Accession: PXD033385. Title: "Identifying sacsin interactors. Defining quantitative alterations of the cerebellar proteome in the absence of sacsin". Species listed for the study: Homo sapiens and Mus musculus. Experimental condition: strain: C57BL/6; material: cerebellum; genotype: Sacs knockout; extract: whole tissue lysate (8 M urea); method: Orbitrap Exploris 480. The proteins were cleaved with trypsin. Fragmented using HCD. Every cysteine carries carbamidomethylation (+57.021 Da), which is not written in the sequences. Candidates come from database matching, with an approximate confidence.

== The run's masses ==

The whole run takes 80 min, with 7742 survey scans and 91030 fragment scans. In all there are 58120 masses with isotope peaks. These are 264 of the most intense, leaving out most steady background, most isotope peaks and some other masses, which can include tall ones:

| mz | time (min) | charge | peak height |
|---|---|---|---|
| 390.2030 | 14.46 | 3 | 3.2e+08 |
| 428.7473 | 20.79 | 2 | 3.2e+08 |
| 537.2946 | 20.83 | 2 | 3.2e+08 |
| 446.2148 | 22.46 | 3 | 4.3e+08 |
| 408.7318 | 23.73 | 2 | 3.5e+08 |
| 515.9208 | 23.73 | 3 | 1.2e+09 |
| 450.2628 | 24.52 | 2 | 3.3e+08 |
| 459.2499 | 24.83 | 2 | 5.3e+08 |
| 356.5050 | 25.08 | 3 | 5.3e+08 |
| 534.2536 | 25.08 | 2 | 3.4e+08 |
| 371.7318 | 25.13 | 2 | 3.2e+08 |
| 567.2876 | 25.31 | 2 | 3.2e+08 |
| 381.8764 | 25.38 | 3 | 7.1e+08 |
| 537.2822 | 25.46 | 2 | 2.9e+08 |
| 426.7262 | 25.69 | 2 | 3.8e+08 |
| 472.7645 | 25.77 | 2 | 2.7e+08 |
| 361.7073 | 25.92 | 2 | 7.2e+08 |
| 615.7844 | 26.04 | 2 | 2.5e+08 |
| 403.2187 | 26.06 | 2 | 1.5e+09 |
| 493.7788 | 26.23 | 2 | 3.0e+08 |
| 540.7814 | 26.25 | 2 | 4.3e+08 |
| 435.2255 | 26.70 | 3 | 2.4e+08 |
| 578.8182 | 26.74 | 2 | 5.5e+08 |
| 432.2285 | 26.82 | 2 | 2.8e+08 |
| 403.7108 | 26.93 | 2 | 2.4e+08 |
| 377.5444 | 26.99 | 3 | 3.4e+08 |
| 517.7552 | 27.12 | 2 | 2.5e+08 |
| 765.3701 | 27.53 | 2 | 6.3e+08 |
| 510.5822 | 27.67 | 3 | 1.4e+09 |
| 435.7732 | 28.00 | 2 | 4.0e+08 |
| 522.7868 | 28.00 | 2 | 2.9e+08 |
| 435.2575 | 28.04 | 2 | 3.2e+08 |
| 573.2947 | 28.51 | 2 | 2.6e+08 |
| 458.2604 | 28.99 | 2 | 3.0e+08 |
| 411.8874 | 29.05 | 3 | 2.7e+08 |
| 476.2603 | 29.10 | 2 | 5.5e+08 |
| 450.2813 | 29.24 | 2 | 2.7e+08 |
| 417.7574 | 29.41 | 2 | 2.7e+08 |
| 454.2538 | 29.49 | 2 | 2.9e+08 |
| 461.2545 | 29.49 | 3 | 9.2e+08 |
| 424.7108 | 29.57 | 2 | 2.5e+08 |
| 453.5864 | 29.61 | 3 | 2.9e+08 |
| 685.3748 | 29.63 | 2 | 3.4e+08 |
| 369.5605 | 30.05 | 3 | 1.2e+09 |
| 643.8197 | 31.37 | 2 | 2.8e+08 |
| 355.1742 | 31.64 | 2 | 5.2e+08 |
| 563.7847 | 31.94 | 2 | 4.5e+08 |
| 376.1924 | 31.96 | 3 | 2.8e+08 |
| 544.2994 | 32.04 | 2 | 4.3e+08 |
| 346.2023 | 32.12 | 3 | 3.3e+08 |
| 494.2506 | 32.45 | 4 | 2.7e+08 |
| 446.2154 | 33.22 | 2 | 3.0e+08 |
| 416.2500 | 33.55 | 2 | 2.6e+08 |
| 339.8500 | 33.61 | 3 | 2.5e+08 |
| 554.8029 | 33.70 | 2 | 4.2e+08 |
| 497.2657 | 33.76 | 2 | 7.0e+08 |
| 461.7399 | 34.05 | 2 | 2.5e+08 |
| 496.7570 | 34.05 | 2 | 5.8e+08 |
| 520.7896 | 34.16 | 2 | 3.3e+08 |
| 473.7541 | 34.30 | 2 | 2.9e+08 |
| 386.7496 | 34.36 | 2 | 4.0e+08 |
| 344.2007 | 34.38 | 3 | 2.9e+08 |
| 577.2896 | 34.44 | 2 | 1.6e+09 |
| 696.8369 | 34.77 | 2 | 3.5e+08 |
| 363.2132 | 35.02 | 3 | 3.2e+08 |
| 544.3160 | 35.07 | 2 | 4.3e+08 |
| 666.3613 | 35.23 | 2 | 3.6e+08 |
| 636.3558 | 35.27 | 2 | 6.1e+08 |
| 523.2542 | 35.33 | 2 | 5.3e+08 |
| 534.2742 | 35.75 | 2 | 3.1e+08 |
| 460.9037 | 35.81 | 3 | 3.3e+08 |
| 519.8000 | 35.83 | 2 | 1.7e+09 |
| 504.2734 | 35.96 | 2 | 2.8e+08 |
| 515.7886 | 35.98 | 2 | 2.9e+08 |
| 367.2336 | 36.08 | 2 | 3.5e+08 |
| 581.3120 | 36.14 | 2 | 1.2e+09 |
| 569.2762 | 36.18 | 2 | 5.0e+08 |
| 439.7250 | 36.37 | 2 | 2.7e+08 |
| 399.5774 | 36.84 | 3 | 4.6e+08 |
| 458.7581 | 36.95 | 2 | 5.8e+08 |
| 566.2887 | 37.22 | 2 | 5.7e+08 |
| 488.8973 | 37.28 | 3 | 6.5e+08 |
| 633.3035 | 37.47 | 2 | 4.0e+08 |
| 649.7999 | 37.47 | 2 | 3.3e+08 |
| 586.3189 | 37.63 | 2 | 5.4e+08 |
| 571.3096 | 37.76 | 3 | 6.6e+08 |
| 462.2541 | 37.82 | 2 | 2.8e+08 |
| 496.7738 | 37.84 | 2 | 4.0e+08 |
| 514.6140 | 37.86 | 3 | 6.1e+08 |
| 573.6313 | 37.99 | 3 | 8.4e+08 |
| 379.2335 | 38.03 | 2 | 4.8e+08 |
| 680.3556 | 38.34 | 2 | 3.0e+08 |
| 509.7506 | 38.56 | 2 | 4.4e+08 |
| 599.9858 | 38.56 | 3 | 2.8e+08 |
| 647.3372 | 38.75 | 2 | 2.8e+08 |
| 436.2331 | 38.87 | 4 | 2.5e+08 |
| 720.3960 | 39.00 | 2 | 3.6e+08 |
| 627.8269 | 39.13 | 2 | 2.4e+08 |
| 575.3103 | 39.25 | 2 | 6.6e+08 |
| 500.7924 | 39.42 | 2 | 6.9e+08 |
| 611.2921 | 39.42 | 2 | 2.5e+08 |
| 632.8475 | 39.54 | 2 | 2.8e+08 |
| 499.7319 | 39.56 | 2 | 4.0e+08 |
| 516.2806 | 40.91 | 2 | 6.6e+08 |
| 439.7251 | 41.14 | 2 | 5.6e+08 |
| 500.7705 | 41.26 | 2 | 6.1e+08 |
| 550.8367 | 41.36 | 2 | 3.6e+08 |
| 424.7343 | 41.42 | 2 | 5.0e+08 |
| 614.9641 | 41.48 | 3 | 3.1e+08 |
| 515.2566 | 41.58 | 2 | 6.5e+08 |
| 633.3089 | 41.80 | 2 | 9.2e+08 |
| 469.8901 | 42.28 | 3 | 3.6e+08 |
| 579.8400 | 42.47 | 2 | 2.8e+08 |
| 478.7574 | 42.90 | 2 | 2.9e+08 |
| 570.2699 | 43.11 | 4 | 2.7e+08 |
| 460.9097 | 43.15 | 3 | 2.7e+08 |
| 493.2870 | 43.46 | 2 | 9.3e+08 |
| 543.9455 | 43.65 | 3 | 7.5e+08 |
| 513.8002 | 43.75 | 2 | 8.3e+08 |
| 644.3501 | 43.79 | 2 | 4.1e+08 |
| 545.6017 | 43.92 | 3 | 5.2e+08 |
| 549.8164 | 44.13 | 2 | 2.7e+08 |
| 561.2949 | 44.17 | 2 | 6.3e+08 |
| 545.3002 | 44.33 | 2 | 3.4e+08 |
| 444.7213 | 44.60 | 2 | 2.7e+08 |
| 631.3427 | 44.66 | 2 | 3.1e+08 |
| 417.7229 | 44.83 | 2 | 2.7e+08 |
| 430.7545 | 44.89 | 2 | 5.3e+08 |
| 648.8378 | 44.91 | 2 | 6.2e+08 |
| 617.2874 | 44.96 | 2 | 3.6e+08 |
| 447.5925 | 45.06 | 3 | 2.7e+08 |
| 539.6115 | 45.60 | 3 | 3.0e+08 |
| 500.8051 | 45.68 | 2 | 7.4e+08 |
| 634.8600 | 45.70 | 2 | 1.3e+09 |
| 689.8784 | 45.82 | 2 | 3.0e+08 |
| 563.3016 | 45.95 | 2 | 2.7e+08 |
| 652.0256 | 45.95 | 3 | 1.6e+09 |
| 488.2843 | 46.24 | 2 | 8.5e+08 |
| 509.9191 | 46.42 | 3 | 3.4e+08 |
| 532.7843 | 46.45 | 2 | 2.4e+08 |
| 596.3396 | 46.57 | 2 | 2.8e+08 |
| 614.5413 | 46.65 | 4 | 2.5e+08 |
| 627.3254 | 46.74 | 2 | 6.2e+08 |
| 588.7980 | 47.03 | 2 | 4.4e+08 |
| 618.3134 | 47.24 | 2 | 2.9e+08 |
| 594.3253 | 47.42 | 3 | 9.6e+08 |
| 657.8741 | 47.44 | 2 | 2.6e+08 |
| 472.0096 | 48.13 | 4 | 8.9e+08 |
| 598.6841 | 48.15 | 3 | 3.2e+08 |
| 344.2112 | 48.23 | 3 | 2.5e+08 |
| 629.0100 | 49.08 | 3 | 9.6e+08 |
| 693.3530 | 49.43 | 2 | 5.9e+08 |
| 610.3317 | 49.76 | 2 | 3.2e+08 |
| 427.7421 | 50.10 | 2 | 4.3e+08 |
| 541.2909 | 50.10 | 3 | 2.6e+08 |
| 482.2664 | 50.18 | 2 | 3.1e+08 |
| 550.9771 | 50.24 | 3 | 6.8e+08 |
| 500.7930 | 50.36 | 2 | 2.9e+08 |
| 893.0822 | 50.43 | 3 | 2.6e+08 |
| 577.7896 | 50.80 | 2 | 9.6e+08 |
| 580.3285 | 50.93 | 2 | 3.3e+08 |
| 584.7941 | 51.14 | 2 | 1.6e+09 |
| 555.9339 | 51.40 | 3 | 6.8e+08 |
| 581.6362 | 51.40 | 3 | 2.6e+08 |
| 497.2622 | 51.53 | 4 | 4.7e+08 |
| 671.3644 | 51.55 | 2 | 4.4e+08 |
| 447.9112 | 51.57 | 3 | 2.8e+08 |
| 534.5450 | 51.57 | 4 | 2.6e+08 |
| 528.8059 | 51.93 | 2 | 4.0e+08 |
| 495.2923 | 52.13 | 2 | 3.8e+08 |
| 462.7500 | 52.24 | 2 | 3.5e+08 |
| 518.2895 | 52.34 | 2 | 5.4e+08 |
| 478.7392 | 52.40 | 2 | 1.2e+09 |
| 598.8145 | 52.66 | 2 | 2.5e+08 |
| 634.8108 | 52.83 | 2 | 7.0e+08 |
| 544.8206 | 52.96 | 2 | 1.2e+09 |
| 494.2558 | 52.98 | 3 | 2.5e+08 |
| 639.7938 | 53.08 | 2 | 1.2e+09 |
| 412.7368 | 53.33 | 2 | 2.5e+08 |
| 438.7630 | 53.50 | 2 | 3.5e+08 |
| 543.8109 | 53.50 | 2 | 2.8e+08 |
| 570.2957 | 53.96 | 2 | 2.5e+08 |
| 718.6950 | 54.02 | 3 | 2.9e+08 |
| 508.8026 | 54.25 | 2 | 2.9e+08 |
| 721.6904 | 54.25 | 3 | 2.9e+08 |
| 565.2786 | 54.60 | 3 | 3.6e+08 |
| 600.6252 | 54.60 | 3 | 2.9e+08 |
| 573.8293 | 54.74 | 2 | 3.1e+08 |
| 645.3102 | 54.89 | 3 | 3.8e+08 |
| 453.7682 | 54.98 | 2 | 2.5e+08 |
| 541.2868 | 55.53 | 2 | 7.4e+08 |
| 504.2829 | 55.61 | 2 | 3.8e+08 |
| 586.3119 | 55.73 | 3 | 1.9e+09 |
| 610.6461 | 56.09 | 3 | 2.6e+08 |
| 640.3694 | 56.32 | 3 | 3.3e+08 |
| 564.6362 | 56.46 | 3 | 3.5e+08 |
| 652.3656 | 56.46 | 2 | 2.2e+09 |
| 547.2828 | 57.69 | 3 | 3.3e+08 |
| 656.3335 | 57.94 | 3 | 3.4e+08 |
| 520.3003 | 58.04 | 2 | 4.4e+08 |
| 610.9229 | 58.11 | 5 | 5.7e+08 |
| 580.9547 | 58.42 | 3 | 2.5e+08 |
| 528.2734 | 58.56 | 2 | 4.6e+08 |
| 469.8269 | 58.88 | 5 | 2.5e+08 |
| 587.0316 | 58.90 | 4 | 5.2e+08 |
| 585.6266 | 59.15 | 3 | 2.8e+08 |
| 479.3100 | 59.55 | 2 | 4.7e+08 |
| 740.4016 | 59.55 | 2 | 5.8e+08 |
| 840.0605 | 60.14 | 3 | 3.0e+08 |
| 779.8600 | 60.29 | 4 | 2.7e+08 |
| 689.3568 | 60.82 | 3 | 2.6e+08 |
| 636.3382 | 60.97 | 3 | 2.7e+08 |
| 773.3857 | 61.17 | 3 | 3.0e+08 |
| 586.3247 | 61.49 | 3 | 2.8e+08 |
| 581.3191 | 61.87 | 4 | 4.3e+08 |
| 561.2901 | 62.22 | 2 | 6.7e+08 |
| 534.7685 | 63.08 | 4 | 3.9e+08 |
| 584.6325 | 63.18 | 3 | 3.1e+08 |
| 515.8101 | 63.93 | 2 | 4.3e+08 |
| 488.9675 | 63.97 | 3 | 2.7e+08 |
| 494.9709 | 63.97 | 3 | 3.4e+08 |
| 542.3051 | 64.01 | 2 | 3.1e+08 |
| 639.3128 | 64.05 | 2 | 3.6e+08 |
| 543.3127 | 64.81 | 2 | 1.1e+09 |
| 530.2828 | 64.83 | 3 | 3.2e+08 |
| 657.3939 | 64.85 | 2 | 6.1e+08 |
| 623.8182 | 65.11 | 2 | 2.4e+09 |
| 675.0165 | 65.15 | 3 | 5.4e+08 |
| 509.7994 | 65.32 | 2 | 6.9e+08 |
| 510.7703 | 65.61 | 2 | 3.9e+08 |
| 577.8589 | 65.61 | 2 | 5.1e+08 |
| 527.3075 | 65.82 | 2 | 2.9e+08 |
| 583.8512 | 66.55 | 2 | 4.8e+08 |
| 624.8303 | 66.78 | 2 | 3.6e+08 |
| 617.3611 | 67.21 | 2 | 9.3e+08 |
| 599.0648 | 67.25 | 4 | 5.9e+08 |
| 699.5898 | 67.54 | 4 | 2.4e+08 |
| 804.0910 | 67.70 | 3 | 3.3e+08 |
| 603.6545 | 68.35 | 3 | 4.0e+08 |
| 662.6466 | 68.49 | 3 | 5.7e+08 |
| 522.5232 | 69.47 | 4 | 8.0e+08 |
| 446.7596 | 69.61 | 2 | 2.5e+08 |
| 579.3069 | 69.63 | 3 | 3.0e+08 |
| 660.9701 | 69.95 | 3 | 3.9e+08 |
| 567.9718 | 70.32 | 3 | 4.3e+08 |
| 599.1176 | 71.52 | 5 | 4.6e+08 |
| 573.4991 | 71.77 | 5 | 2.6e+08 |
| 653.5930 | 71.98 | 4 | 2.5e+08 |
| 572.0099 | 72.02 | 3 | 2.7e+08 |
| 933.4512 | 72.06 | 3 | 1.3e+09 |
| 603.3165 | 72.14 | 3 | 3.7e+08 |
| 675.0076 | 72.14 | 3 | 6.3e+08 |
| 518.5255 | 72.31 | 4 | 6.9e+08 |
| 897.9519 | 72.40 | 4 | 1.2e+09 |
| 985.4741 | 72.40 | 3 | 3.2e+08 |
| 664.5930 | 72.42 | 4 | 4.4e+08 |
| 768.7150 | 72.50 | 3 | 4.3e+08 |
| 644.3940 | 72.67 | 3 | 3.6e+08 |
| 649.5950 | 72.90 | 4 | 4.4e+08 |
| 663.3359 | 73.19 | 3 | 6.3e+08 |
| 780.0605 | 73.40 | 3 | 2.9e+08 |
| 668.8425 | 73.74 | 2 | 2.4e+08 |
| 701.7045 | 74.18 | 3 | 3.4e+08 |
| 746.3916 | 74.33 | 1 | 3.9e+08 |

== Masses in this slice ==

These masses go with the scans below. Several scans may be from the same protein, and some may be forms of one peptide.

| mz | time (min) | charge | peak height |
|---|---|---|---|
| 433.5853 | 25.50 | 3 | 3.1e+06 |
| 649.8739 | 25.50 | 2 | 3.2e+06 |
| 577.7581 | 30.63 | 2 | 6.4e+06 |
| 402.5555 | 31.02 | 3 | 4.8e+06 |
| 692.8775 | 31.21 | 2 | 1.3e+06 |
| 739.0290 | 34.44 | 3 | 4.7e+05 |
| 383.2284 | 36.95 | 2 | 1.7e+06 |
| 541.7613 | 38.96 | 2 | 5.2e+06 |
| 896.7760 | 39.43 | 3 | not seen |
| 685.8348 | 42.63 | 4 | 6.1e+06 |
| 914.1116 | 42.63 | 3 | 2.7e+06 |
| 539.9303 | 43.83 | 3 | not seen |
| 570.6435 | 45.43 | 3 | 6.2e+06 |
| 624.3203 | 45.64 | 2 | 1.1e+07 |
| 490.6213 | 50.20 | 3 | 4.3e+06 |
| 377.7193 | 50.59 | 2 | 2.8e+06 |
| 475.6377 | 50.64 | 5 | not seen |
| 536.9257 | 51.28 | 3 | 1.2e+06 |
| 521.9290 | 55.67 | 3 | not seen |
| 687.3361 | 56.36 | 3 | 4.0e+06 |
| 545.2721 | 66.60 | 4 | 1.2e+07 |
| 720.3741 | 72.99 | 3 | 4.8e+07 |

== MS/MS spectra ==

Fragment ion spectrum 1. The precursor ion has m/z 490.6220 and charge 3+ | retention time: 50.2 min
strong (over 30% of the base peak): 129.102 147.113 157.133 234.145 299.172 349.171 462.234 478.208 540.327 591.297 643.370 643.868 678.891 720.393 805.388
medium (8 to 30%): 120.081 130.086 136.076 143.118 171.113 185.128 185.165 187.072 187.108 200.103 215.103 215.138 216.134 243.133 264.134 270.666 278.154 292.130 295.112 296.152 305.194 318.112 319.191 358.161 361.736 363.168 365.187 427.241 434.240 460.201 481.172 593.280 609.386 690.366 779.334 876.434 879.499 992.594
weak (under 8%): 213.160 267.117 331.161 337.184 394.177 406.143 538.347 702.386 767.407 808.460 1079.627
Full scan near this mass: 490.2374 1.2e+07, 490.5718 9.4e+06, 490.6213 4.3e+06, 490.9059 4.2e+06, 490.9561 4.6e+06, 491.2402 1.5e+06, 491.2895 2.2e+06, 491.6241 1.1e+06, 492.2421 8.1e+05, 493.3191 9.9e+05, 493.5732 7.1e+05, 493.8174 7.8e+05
Fragment matches:
147.11 y1 +K
278.15 y2 +M
365.19 y3 +S
720.39 y6 +ELL
643.37 y11++
678.89 y12++ +A
185.13 b2 +LA
540.33 b5 +ARQ
270.67 b5++
319.19 b6++ +P
879.50 b8 +IE
992.59 b9 +L
129.10 y1-H2O
130.09 y1-NH3
702.39 y6-H2O
157.13 a2
427.24 internal-AARQ
643.87 y11++ M+1
Proposed sequence: LAARQPIELLSMK - near certain

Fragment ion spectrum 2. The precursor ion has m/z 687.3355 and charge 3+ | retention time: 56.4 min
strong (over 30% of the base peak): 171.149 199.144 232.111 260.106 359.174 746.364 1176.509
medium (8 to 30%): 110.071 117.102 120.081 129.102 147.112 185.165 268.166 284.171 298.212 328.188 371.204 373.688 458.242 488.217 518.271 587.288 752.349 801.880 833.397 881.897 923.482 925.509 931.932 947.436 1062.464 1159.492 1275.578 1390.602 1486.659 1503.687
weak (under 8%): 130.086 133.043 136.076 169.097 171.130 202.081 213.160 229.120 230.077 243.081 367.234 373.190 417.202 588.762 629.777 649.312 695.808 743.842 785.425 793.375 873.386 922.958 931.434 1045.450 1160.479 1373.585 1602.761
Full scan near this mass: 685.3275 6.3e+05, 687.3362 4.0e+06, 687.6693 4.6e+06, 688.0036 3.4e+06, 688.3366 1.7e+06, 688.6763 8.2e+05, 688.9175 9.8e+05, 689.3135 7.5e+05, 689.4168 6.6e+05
Fragment matches:
147.11 y1 +K
284.17 y2 +H
371.20 y3 +S
518.27 y4 +F
649.31 y5 +M
746.36 y6 +P
373.69 y6++
833.40 y7 +S
417.20 y7++
947.44 y8 +N
1062.46 y9 +D
1176.51 y10 +N
588.76 y10++
1275.58 y11 +V
1390.60 y12 +D
695.81 y12++
1503.69 y13 +L
752.35 y13++
1602.76 y14 +V
801.88 y14++
881.90 y15++ +C
931.43 y16++ +V
199.14 b2 +VV
298.21 b3 +V
458.24 b4 +C
785.43 b7 +VLD
129.10 y1-H2O
130.09 y1-NH3
1159.49 y10-NH3
629.78 y11-NH3++
1373.59 y12-NH3
1486.66 y13-NH3
793.38 y14-NH3++
873.39 y15-NH3++
171.15 a2
185.17 internal-VL-CO
202.08 internal-NS
213.16 internal-VL
230.08 internal-ND
232.11 internal-VC-CO
260.11 internal-VC
328.19 internal-VLD
359.17 internal-VVC
373.19 internal-CVL
488.22 internal-CVLD
110.07 imm H
120.08 imm F
133.04 imm C(cam)
931.93 y16++ M+1
Proposed sequence: VVVCVLDVNDNSPMFSHK - near certain

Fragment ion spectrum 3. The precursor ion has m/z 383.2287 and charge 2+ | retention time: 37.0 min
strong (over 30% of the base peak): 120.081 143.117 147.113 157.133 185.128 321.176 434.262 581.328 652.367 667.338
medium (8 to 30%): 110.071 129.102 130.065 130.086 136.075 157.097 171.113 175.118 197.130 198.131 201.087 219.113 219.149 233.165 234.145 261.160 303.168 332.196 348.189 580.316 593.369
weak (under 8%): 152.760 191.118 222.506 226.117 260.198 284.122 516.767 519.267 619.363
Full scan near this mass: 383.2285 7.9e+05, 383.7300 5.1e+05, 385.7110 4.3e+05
Fragment matches:
147.11 y1 +K
234.15 y2 +S
321.18 y3 +S
434.26 y4 +L
581.33 y5 +F
652.37 y6 +A
185.13 b2 +LA
332.20 b3 +F
129.10 y1-H2O
130.09 y1-NH3
303.17 y3-H2O
157.13 a2
191.12 internal-AF-CO
219.11 internal-AF
233.17 internal-FL-CO
261.16 internal-FL
348.19 internal-FLS
120.08 imm F
Proposed sequence: LAFLSSK - near certain

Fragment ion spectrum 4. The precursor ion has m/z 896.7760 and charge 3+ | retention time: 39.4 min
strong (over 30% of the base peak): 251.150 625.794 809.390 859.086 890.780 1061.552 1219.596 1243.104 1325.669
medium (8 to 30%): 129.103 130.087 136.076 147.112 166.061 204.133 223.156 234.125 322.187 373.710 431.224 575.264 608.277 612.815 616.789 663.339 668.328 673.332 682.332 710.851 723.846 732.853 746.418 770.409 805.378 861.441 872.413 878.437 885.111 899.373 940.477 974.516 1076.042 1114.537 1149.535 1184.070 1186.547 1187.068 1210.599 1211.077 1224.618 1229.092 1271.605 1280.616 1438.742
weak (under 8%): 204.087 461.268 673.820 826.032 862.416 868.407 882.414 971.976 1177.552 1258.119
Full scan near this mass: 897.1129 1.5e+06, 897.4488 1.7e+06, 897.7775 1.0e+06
Fragment matches:
147.11 y1 +K
204.13 y2 +G
461.27 y5 +GSL
746.42 y7 +RE
373.71 y7++
861.44 y8 +D
431.22 y8++
974.52 y9 +L
1061.55 y10 +S
1224.62 y11 +Y
612.82 y11++
1325.67 y12 +T
663.34 y12++
1438.74 y13 +L
770.41 y14++ +T
940.48 y17++ +PQD
1076.04 y19++ +RD
1184.07 y21++ +TD
1219.60 y22++ +A
859.09 y23+++ +H
251.15 b2 +IH
322.19 b3 +A
809.39 b7
1149.54 b10 +PQD
575.26 b10++
625.79 b11++ +T
682.33 b12++ +L
732.85 b13++ +T
971.98 b17++
1114.54 b19++ +RE
1186.55 b21++ +GS
1243.10 b22++ +L
1271.61 b23++ +G
129.10 y1-H2O
130.09 y1-NH3
1210.60 y22-H2O++
1211.08 y22-NH3++
616.79 b11-H2O++
673.33 b12-H2O++
673.82 b12-NH3++
723.85 b13-H2O++
805.38 b14-H2O++
1177.55 b21-H2O++
223.16 a2
890.78 parent-H2O+++
136.08 imm Y
Proposed sequence: IHATDRDPQDTLTYSLDREGSLGK - near certain

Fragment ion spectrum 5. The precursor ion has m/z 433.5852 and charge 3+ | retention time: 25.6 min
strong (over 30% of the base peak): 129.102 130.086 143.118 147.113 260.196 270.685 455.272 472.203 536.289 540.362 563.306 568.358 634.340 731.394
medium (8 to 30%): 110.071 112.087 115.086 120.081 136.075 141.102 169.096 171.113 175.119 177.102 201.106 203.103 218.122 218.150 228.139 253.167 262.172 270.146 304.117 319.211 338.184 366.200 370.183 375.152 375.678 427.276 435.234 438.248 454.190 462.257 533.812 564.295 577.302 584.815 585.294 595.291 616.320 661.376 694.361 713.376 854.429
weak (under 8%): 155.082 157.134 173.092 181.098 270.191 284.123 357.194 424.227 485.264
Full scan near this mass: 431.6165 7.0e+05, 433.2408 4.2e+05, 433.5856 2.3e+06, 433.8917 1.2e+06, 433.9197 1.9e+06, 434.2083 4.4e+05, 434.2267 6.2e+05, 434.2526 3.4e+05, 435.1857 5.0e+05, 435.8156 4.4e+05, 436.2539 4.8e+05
Fragment matches:
147.11 y1 +K
260.20 y2 +I
462.26 y4 +SD
563.31 y5 +T
634.34 y6 +A
731.39 y7 +P
366.20 y7++
270.19 b2 +IR
455.27 b4 +QG
228.14 b4++
568.36 b5 +L
129.10 y1-H2O
130.09 y1-NH3
713.38 y7-H2O
357.19 y7-H2O++
584.82 y11-NH3++
253.17 b2-NH3
438.25 b4-NH3
427.28 a4
540.36 a5
141.10 internal-PA-CO
143.12 internal-GL-CO
155.08 internal-AT-H2O
169.10 internal-PA
171.11 internal-GL
173.09 internal-AT
270.15 internal-PAT
375.15 internal-ATSD
472.20 internal-PATSD
112.09 imm R-NH3
Proposed sequence: IRQGLPATSDIK - near certain

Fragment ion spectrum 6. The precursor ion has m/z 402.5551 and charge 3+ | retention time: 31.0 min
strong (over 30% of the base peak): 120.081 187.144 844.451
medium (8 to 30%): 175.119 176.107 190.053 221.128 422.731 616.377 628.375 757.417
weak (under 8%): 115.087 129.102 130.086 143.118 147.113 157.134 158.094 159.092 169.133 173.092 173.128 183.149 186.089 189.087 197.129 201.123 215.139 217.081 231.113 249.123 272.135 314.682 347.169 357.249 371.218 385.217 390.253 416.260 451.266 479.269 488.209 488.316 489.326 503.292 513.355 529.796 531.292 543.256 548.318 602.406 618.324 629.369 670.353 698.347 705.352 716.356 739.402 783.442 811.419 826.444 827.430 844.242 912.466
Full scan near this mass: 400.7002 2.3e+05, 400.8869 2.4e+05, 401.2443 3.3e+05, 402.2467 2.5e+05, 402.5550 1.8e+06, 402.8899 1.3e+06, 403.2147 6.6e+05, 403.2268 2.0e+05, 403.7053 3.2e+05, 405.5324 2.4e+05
Fragment matches:
147.11 y1 +K
357.25 y3 +PL
513.36 y4 +R
628.38 y5 +D
757.42 y6 +E
844.45 y7 +S
422.73 y7++
479.27 y8++ +I
529.80 y9++ +T
249.12 b2 +FT
129.10 y1-H2O
130.09 y1-NH3
739.40 y6-H2O
826.44 y7-H2O
827.43 y7-NH3
231.11 b2-H2O
221.13 a2
173.13 internal-IS-CO
187.14 internal-TI-CO
189.09 internal-SE-CO
197.13 internal-TI-H2O
201.12 internal-IS
215.14 internal-TI
217.08 internal-SE
272.14 internal-DR
488.21 internal-SEDR
120.08 imm F
Proposed sequence: FTISEDRPLK - near certain

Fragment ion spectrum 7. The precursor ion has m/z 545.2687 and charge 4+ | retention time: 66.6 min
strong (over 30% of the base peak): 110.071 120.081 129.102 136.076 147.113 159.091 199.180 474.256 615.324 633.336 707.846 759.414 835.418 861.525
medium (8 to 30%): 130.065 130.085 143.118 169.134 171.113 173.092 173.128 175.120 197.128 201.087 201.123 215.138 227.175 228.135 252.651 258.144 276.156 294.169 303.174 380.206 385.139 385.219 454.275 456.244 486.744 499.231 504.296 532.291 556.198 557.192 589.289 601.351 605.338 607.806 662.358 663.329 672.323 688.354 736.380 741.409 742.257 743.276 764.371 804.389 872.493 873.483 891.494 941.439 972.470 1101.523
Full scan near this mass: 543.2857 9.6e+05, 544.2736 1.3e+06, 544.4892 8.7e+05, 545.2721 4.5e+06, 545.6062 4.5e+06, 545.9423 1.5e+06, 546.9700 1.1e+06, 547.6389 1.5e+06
Fragment matches:
147.11 y1 +K
276.16 y2 +E
474.26 y4 +PT
589.29 y5 +D
688.35 y6 +V
972.47 y8 +HF
486.74 y8++
1101.52 y9 +E
607.81 y10++ +I
707.85 y12++ +AE
385.22 b3 +VRE
532.29 b4 +F
633.34 b5 +T
764.37 b6 +M
835.42 b7 +A
672.32 b11++
129.10 y1-H2O
130.09 y1-NH3
258.14 y2-H2O
456.24 y4-H2O
120.08 b2-NH3++
615.32 b5-H2O
663.33 b11-H2O++
504.30 a4
605.34 a5
736.38 a6
173.09 internal-AE-CO
201.09 internal-AE
499.23 internal-HFVD
110.07 imm H
Proposed sequence: VREFTMAEIEHFVDPTEK - near certain

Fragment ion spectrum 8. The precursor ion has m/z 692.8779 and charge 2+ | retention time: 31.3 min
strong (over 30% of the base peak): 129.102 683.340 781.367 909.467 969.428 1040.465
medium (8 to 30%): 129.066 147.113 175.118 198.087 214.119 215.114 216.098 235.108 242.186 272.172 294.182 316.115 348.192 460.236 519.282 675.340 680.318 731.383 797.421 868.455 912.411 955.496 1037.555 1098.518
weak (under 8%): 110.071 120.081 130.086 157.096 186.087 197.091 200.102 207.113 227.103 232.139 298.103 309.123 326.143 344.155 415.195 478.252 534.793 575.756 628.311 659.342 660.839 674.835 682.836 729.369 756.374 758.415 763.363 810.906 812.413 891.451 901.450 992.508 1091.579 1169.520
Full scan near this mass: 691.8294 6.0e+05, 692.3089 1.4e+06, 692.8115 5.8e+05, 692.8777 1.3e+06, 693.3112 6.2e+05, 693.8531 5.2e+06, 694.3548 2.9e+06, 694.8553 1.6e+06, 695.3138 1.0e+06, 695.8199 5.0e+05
Fragment matches:
147.11 y1 +K
294.18 y2 +F
812.41 y8
909.47 y9 +P
1037.56 y10 +K
519.28 y10++
235.11 b2 +YA
348.19 b3 +L
891.45 b9
992.51 b10 +T
1091.58 b11 +V
129.10 y1-H2O
130.09 y1-NH3
207.11 a2
120.08 imm F
Proposed sequence: YALKPSSGSTVFK - near certain
Likely interfering peptide: GASQAGMTGYGMPR (2+), giving b2 129.07, y1 175.12, b3 216.10, y2 272.17, b4 344.16, b5 415.20, y4 460.24, y6 680.32, y7 781.37, y8 912.41, y9 969.43, y10 1040.47

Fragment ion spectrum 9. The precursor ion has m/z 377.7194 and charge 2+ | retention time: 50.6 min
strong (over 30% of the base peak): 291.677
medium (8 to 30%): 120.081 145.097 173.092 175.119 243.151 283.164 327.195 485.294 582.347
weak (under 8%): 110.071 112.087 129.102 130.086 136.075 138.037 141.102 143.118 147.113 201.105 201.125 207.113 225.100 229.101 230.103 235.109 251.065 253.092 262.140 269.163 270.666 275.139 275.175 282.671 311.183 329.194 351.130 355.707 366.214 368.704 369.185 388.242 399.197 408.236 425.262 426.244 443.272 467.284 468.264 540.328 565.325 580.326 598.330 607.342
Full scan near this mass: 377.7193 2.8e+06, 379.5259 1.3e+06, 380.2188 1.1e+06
Fragment matches:
175.12 y1 +R
582.35 y5
291.68 y5++
173.09 b2 +AT
329.19 b3 +R
426.24 b4 +P
580.33 b6 +GP
565.33 y5-NH3
283.16 y5-NH3++
311.18 b3-H2O
408.24 b4-H2O
145.10 a2
112.09 imm R-NH3
Proposed sequence: ATRPGPR - toss-up

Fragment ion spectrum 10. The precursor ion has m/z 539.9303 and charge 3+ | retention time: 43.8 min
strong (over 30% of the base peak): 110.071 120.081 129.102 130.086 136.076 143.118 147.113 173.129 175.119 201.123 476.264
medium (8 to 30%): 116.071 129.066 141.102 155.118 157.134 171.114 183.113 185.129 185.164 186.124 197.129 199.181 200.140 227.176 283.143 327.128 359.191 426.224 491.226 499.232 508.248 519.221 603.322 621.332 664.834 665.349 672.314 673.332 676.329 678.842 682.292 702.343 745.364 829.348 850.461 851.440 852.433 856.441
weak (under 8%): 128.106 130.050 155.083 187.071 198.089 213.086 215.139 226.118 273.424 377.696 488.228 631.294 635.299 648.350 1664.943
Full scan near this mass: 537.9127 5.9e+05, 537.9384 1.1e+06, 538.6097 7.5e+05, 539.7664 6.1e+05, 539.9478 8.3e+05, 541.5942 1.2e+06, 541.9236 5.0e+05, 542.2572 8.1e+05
Fragment matches:
147.11 y1 +K
359.19 y3 +PD
519.22 y4 +C
682.29 y5 +Y
829.35 y6 +F
499.23 y8++ +PA
745.36 y12++
508.25 b4
621.33 b5 +I
129.10 y1-H2O
130.09 y1-NH3
491.23 b4-NH3
603.32 b5-H2O
110.07 imm H
120.08 imm F
136.08 imm Y
Proposed sequence: QLHEIPAFYCPDK - near certain

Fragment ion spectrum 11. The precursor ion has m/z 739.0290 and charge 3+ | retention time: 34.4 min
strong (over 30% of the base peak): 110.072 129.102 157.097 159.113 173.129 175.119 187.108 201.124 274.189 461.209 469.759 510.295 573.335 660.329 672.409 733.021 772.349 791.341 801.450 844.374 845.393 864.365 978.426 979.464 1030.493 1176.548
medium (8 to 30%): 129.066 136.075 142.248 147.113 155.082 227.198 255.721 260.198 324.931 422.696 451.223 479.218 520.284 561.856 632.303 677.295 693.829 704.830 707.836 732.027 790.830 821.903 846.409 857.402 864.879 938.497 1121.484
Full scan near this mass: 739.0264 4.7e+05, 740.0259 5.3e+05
Fragment matches:
175.12 y1 +R
274.19 y2 +V
573.34 y5 +AVE
672.41 y6 +V
801.45 y7 +E
938.50 y8 +H
469.76 y8++
520.28 y9++ +T
979.46 y16++
157.10 b2 +GV
1176.55 b10
772.35 b13++ +THE
857.40 b15++ +VA
129.10 a2
733.02 parent-H2O+++
110.07 imm H
Proposed sequence: GVTFDREQQDTHEVAVEVR - near certain

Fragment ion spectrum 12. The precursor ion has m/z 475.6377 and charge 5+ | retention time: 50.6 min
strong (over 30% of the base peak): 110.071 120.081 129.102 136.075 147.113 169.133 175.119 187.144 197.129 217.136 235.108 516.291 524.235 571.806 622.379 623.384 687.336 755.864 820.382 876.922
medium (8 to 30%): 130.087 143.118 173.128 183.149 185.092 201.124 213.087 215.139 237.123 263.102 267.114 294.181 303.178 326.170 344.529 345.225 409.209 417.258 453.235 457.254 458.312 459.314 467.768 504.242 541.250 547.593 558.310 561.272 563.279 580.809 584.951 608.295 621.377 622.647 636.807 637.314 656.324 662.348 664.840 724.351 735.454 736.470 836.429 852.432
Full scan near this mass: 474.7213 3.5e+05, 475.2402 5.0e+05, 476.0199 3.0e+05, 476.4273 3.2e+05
Fragment matches:
175.12 y1 +R
303.18 y2 +Q
563.28 y9++
636.81 y10++ +F
687.34 y11++ +T
755.86 y12++ +H
504.24 y12+++
820.38 y13++ +E
876.92 y14++ +L
584.95 y14+++
622.65 y15+++ +I
656.32 y16+++ +T
217.14 a2
110.07 imm H
120.08 imm F
136.08 imm Y
Proposed sequence: IMYTILEHTFHVREGDEQR - near certain

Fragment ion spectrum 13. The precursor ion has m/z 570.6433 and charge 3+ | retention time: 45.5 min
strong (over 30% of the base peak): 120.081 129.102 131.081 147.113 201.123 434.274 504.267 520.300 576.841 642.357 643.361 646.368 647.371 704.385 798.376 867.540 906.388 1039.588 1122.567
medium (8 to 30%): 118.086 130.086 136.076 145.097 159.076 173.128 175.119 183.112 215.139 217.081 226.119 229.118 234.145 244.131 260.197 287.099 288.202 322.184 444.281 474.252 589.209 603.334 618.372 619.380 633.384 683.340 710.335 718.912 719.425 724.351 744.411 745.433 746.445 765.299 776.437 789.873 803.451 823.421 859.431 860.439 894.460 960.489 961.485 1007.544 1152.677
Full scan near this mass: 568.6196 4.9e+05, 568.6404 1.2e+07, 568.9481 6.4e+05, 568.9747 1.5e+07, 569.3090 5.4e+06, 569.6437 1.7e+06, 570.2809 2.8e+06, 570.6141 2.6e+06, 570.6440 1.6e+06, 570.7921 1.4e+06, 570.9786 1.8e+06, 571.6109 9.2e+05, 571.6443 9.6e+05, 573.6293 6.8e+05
Fragment matches:
147.11 y1 +K
234.15 y2 +S
444.28 y4 +PL
867.54 y8
434.27 y8++
1039.59 y10 +GD
520.30 y10++
1152.68 y11 +L
576.84 y11++
633.38 y12++ +L
718.91 y14++ +GN
159.08 b2 +AS
129.10 y1-H2O
130.09 y1-NH3
131.08 a2
287.10 internal-DGN
Proposed sequence: ASDGNLLGDPGRIPLSK - near certain
Likely interfering peptide: IDDDKDGFVTVDELK (3+), giving b2 229.12, y2 260.20, y4 504.27, y5 603.33, y6 704.39, y7 803.45, b8 906.39, y9 1007.54, y10 1122.57

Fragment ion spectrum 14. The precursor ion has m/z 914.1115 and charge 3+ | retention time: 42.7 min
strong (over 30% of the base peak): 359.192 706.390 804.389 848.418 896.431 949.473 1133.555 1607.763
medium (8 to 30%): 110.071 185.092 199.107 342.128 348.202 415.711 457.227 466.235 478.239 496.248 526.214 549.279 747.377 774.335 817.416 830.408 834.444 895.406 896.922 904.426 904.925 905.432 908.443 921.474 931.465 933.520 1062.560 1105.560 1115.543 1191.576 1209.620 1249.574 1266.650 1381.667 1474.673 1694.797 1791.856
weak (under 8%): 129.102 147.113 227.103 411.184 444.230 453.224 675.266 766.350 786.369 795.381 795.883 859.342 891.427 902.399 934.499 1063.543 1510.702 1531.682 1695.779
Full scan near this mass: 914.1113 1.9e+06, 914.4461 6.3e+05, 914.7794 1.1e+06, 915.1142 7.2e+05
Fragment matches:
147.11 y1 +K
359.19 y3 +PD
496.25 y4 +H
706.39 y6 +PL
834.44 y7 +Q
933.52 y8 +V
1062.56 y9 +E
1209.62 y10 +F
1266.65 y11 +G
1381.67 y12 +D
1510.70 y13 +E
1607.76 y14 +P
804.39 y14++
1694.80 y15 +S
1791.86 y16 +P
896.43 y16++
478.24 b4
549.28 b5 +A
747.38 b7 +PT
848.42 b8 +T
949.47 b9 +T
1133.56 b11 +PS
1474.67 b14 +PED
1531.68 b15 +G
766.35 b15++
904.43 b17++ +FE
1191.58 b22++
129.10 y1-H2O
817.42 y7-NH3
795.38 y14-H2O++
795.88 y14-NH3++
830.41 b8-H2O
415.71 b8-H2O++
931.47 b9-H2O
466.24 b9-H2O++
1115.54 b11-H2O
895.41 b17-H2O++
921.47 a9
1105.56 a11
908.44 parent-NH3+++
185.09 internal-PS
199.11 internal-PT
227.10 internal-PE
342.13 internal-PED
348.20 internal-PLH
411.18 internal-PSPE
526.21 internal-PSPED
675.27 internal-PEDGFE
110.07 imm H
904.93 b17++ M+1
905.43 b17++ M+2
Proposed sequence: TGRYAPTTTPSPEDGFEVQPLHPDK - near certain

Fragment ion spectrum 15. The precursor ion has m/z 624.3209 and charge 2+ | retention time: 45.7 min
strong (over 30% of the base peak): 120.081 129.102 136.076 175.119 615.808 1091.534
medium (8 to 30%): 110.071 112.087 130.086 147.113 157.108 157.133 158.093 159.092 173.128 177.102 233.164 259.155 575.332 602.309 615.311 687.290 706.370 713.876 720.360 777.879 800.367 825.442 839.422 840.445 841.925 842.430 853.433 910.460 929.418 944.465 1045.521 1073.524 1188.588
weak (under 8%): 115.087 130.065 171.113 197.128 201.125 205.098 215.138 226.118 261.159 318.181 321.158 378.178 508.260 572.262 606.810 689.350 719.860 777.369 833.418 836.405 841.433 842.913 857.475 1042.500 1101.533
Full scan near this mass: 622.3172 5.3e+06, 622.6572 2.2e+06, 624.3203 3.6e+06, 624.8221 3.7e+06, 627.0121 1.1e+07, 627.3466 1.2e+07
Fragment matches:
175.12 y1 +R
944.47 y8
1091.53 y9 +F
575.33 b5
706.37 b6 +M
853.43 b7 +F
910.46 b8 +G
1073.52 b9 +Y
157.11 y1-H2O
158.09 y1-NH3
321.16 y2-NH3
378.18 y3-NH3
689.35 b6-NH3
836.41 b7-NH3
825.44 a7
1045.52 a9
615.31 parent-H2O++
615.81 parent-NH3++
171.11 internal-AV
177.10 internal-FG-CO
205.10 internal-FG
112.09 imm R-NH3
120.08 imm F
136.08 imm Y
Proposed sequence: RFTAVMFGYR - near certain

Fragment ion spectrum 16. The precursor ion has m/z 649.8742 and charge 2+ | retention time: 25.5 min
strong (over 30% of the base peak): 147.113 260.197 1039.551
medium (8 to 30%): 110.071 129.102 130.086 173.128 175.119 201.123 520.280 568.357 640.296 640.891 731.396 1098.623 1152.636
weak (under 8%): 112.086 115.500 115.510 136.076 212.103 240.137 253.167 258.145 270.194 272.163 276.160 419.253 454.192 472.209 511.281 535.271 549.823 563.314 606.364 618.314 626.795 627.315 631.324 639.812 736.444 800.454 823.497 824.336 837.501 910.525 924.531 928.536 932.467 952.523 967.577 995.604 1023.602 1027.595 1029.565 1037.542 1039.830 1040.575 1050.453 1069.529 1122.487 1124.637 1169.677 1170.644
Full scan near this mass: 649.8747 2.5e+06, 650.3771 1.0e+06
The same neutral mass as scan 5, in a different charge state and at about the same time. Shared peaks include that scan's b2, b5, y1, y2, y5 and y7.
Fragment matches:
147.11 y1 +K
260.20 y2 +I
563.31 y5 +TSD
731.40 y7 +PA
1029.57 y10 +QGL
270.19 b2 +IR
568.36 b5 +QGL
736.44 b7 +PA
837.50 b8 +T
419.25 b8++
924.53 b9 +S
1039.55 b10 +D
520.28 b10++
1152.64 b11 +I
129.10 y1-H2O
130.09 y1-NH3
253.17 b2-NH3
511.28 b10-H2O++
1124.64 a11
112.09 imm R-NH3
Proposed sequence: IRQGLPATSDIK - near certain

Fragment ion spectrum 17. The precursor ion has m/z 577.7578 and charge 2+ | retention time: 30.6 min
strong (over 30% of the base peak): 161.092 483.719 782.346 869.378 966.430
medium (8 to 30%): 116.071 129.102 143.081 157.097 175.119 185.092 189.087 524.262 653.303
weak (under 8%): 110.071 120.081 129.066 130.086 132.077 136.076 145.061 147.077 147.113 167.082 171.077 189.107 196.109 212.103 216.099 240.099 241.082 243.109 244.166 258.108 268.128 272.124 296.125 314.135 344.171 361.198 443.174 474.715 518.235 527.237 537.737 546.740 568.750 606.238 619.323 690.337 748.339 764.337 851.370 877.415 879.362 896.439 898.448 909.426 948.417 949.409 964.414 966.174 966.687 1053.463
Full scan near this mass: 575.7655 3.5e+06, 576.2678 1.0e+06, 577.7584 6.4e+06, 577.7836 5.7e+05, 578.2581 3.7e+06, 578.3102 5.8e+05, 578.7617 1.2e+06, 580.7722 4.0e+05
Fragment matches:
175.12 y1 +R
361.20 y2 +W
524.26 y3 +Y
653.30 y4 +E
782.35 y5 +E
869.38 y6 +S
966.43 y7 +P
483.72 y7++
1053.46 y8 +S
527.24 y8++
189.09 b2 +TS
344.17 y2-NH3
764.34 y5-H2O
851.37 y6-H2O
948.42 y7-H2O
949.41 y7-NH3
474.72 y7-H2O++
518.24 y8-H2O++
171.08 b2-H2O
268.13 b3-H2O
161.09 a2
568.75 parent-H2O++
157.10 internal-SP-CO
167.08 internal-SP-H2O
185.09 internal-SP
272.12 internal-SPS
296.13 internal-PSE-H2O
314.14 internal-PSE
443.17 internal-PSEE
606.24 internal-PSEEY
136.08 imm Y
Proposed sequence: TSPSEEYWR - near certain

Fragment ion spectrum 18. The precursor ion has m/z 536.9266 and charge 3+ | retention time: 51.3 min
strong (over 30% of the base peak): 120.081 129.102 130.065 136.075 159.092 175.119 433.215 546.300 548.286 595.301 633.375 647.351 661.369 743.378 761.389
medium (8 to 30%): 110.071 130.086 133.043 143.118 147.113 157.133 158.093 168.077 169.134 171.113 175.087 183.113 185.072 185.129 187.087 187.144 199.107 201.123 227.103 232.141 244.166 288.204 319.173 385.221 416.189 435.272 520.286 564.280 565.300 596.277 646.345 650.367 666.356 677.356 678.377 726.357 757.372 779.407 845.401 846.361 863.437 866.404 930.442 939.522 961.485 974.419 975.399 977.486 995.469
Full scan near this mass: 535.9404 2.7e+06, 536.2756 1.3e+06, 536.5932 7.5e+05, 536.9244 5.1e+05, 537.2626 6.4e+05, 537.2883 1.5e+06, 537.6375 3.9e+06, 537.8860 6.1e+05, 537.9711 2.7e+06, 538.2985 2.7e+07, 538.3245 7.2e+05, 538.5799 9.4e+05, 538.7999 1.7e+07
Fragment matches:
175.12 y1 +R
288.20 y2 +L
435.27 y3 +F
595.30 y4 +C
596.28 b5
866.40 b8 +VGN
158.09 y1-NH3
995.47 b9-H2O
110.07 imm H
120.08 imm F
133.04 imm C(cam)
Proposed sequence: TEEHVVGNFCFLR isolated at M+1 - very likely

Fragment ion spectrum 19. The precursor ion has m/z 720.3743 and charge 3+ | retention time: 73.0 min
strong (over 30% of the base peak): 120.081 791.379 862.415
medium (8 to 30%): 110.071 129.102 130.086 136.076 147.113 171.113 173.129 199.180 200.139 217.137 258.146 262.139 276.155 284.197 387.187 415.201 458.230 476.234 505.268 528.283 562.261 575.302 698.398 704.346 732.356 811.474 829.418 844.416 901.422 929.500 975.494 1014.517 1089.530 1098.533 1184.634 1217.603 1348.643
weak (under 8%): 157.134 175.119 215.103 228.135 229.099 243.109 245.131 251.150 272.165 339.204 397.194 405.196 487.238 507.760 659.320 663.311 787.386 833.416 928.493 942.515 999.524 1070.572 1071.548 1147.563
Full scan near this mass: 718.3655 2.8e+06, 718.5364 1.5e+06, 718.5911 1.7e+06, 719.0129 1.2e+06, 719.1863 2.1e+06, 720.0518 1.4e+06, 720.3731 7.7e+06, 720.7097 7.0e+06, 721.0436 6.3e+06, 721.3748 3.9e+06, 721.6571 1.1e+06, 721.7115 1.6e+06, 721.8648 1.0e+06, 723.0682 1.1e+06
Fragment matches:
147.11 y1 +K
276.16 y2 +E
405.20 y3 +E
476.23 y4 +A
575.30 y5 +V
704.35 y6 +E
791.38 y7 +S
862.42 y8 +A
975.49 y9 +I
1089.53 y10 +N
1217.60 y12 +GA
1348.64 y13 +M
171.11 b2 +LG
284.20 b3 +I
698.40 b7
811.47 b8 +L
942.52 b9 +M
1070.57 b11 +GA
129.10 y1-H2O
130.09 y1-NH3
258.15 y2-H2O
387.19 y3-H2O
458.23 y4-H2O
1014.52 y20-H2O++
200.14 internal-NI-CO
217.14 internal-LM-CO
228.14 internal-NI
229.10 internal-PM
243.11 internal-GAN
245.13 internal-LM
415.20 internal-PMSV
528.28 internal-PMSVL
Proposed sequence: LGIPMSVLMGANIASEVAEEK - near certain

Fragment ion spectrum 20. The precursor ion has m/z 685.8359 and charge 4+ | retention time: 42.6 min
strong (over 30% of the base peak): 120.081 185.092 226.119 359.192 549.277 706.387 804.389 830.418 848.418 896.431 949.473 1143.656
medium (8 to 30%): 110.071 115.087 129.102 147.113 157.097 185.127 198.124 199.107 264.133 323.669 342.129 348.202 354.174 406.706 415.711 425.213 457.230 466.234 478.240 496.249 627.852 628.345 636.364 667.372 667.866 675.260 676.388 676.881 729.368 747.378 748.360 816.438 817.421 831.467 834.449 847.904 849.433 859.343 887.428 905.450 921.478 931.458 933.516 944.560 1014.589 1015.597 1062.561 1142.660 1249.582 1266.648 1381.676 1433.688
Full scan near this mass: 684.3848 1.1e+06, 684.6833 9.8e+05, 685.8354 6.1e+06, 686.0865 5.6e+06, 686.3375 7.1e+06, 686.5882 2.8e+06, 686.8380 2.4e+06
The same neutral mass as scan 14, in a different charge state and at about the same time. Shared peaks include that scan's y6, y7, y8, y9, y11, y12, y14++ and y16++.
Fragment matches:
147.11 y1 +K
359.19 y3 +PD
496.25 y4 +H
706.39 y6 +PL
834.45 y7 +Q
933.52 y8 +V
1062.56 y9 +E
1266.65 y11 +GF
1381.68 y12 +D
804.39 y14++ +PE
847.90 y15++ +S
896.43 y16++ +P
478.24 b4
549.28 b5 +A
323.67 b6++ +P
747.38 b7 +T
848.42 b8 +T
949.47 b9 +T
129.10 y1-H2O
816.44 y7-H2O
817.42 y7-NH3
887.43 y16-H2O++
729.37 b7-H2O
830.42 b8-H2O
415.71 b8-H2O++
931.46 b9-H2O
466.23 b9-H2O++
921.48 a9
157.10 internal-PS-CO
185.09 internal-PS
198.12 internal-QP-CO
199.11 internal-PT
226.12 internal-QP
342.13 internal-PED
348.20 internal-PLH
675.26 internal-PEDGFE
110.07 imm H
120.08 imm F
Proposed sequence: TGRYAPTTTPSPEDGFEVQPLHPDK - near certain

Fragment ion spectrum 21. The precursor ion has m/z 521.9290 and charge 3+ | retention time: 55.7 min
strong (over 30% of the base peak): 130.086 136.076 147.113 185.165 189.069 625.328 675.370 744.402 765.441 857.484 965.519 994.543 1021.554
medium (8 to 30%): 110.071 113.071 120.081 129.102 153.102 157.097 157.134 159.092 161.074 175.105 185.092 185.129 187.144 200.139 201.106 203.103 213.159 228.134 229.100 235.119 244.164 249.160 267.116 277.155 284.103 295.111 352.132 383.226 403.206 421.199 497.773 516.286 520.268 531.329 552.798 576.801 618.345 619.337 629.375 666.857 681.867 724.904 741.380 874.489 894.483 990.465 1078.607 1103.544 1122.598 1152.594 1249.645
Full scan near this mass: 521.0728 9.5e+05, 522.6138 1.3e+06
Fragment matches:
147.11 y1 +K
531.33 y4 +WVV
765.44 y6 +PH
383.23 y6++
894.48 y7 +E
965.52 y8 +A
1078.61 y9 +L
189.07 b2 +MG
129.10 y1-H2O
130.09 y1-NH3
161.07 a2
352.13 internal-GMY
421.20 internal-PHW
520.27 internal-PHWV
619.34 internal-PHWVV
110.07 imm H
136.08 imm Y
159.09 imm W
Proposed sequence: MGMYLAEPHWVVK isolated at M+3 - near certain

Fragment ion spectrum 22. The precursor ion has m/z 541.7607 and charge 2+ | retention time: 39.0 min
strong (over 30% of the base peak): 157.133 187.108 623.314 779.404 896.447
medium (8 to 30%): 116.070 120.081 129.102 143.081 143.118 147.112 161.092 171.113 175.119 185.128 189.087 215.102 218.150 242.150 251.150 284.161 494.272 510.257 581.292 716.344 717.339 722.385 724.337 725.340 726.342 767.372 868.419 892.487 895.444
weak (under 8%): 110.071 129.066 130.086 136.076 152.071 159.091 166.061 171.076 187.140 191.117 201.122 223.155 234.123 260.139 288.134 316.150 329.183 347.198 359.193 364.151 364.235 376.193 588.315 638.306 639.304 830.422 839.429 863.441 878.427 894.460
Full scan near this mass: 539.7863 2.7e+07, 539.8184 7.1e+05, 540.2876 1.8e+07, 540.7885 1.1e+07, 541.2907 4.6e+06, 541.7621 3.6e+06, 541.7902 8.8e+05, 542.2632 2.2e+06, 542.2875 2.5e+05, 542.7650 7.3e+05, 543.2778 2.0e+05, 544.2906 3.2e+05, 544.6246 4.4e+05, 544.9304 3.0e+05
Fragment matches:
147.11 y1 +K
218.15 y2 +A
510.26 y4 +YE
581.29 y5 +A
767.37 y6 +W
868.42 y7 +T
215.10 b2 +DV
316.15 b3 +T
129.10 y1-H2O
130.09 y1-NH3
201.12 y2-NH3
329.18 y3-H2O
187.11 a2
364.15 internal-AYE
136.08 imm Y
159.09 imm W
Proposed sequence: DVTWAYEAK - near certain

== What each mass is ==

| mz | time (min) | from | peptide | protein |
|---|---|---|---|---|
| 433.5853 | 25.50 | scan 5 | IRQGLPATSDIK | Atp8a1 |
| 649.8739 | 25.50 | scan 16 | IRQGLPATSDIK | Atp8a1 |
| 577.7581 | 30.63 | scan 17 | TSPSEEYWR | Slc6a9 |
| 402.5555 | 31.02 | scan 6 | FTISEDRPLK | Fat2 |
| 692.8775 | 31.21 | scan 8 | YALKPSSGSTVFK | Fat2 |
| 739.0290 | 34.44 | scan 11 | GVTFDREQQDTHEVAVEVR | Fat2 |
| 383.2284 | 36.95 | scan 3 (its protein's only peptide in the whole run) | LAFLSSK | Castor2 (rests on one peptide) |
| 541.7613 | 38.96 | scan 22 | DVTWAYEAK | F3 |
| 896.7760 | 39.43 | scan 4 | IHATDRDPQDTLTYSLDREGSLGK | Fat2 |
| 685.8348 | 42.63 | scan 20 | TGRYAPTTTPSPEDGFEVQPLHPDK | Slc6a9 |
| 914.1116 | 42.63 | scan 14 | TGRYAPTTTPSPEDGFEVQPLHPDK | Slc6a9 |
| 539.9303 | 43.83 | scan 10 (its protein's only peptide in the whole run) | QLHEIPAFYCPDK | Fam117b (rests on one peptide) |
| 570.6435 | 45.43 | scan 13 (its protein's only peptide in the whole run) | ASDGNLLGDPGRIPLSK | Kcnip3 (rests on one peptide) |
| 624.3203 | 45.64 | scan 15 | RFTAVMFGYR | Abhd3 |
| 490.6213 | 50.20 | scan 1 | LAARQPIELLSMK | Bcas2 |
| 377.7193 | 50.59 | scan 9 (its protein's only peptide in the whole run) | ATRPGPR (only a guess) | Eif2ak3, if the peptide is right (rests on one peptide) |
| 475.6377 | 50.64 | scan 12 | IMYTILEHTFHVREGDEQR | Gars1 |
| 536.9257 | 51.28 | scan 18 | TEEHVVGNFCFLR isolated at M+1 | Fat2 |
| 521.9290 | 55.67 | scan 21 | MGMYLAEPHWVVK isolated at M+3 | Fat2 |
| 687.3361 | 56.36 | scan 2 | VVVCVLDVNDNSPMFSHK | Fat2 |
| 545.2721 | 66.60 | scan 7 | VREFTMAEIEHFVDPTEK | Gars1 |
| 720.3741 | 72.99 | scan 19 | LGIPMSVLMGANIASEVAEEK | Gpd1 |

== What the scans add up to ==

- Scans 2, 4, 6, 8, 11, 18 and 21: 7 peptides of Protocadherin Fat 2 (Fat2, Q5F226). These scans cover residues 58-70, 84-96, 155-164, 395-407, 1228-1245, 2025-2043 and 3555-3578 of its 4351 residues.
- Scans 7 and 12: 2 peptides of Glycine--tRNA ligase (Gars1, Q9CZD3). These scans cover residues 333-350 and 574-592 of its 729 residues.
- Scans 14, 17 and 20: 2 peptides of Sodium- and chloride-dependent glycine transporter 1 (Slc6a9, P28571). These scans cover residues 248-256 and 649-673 of its 692 residues.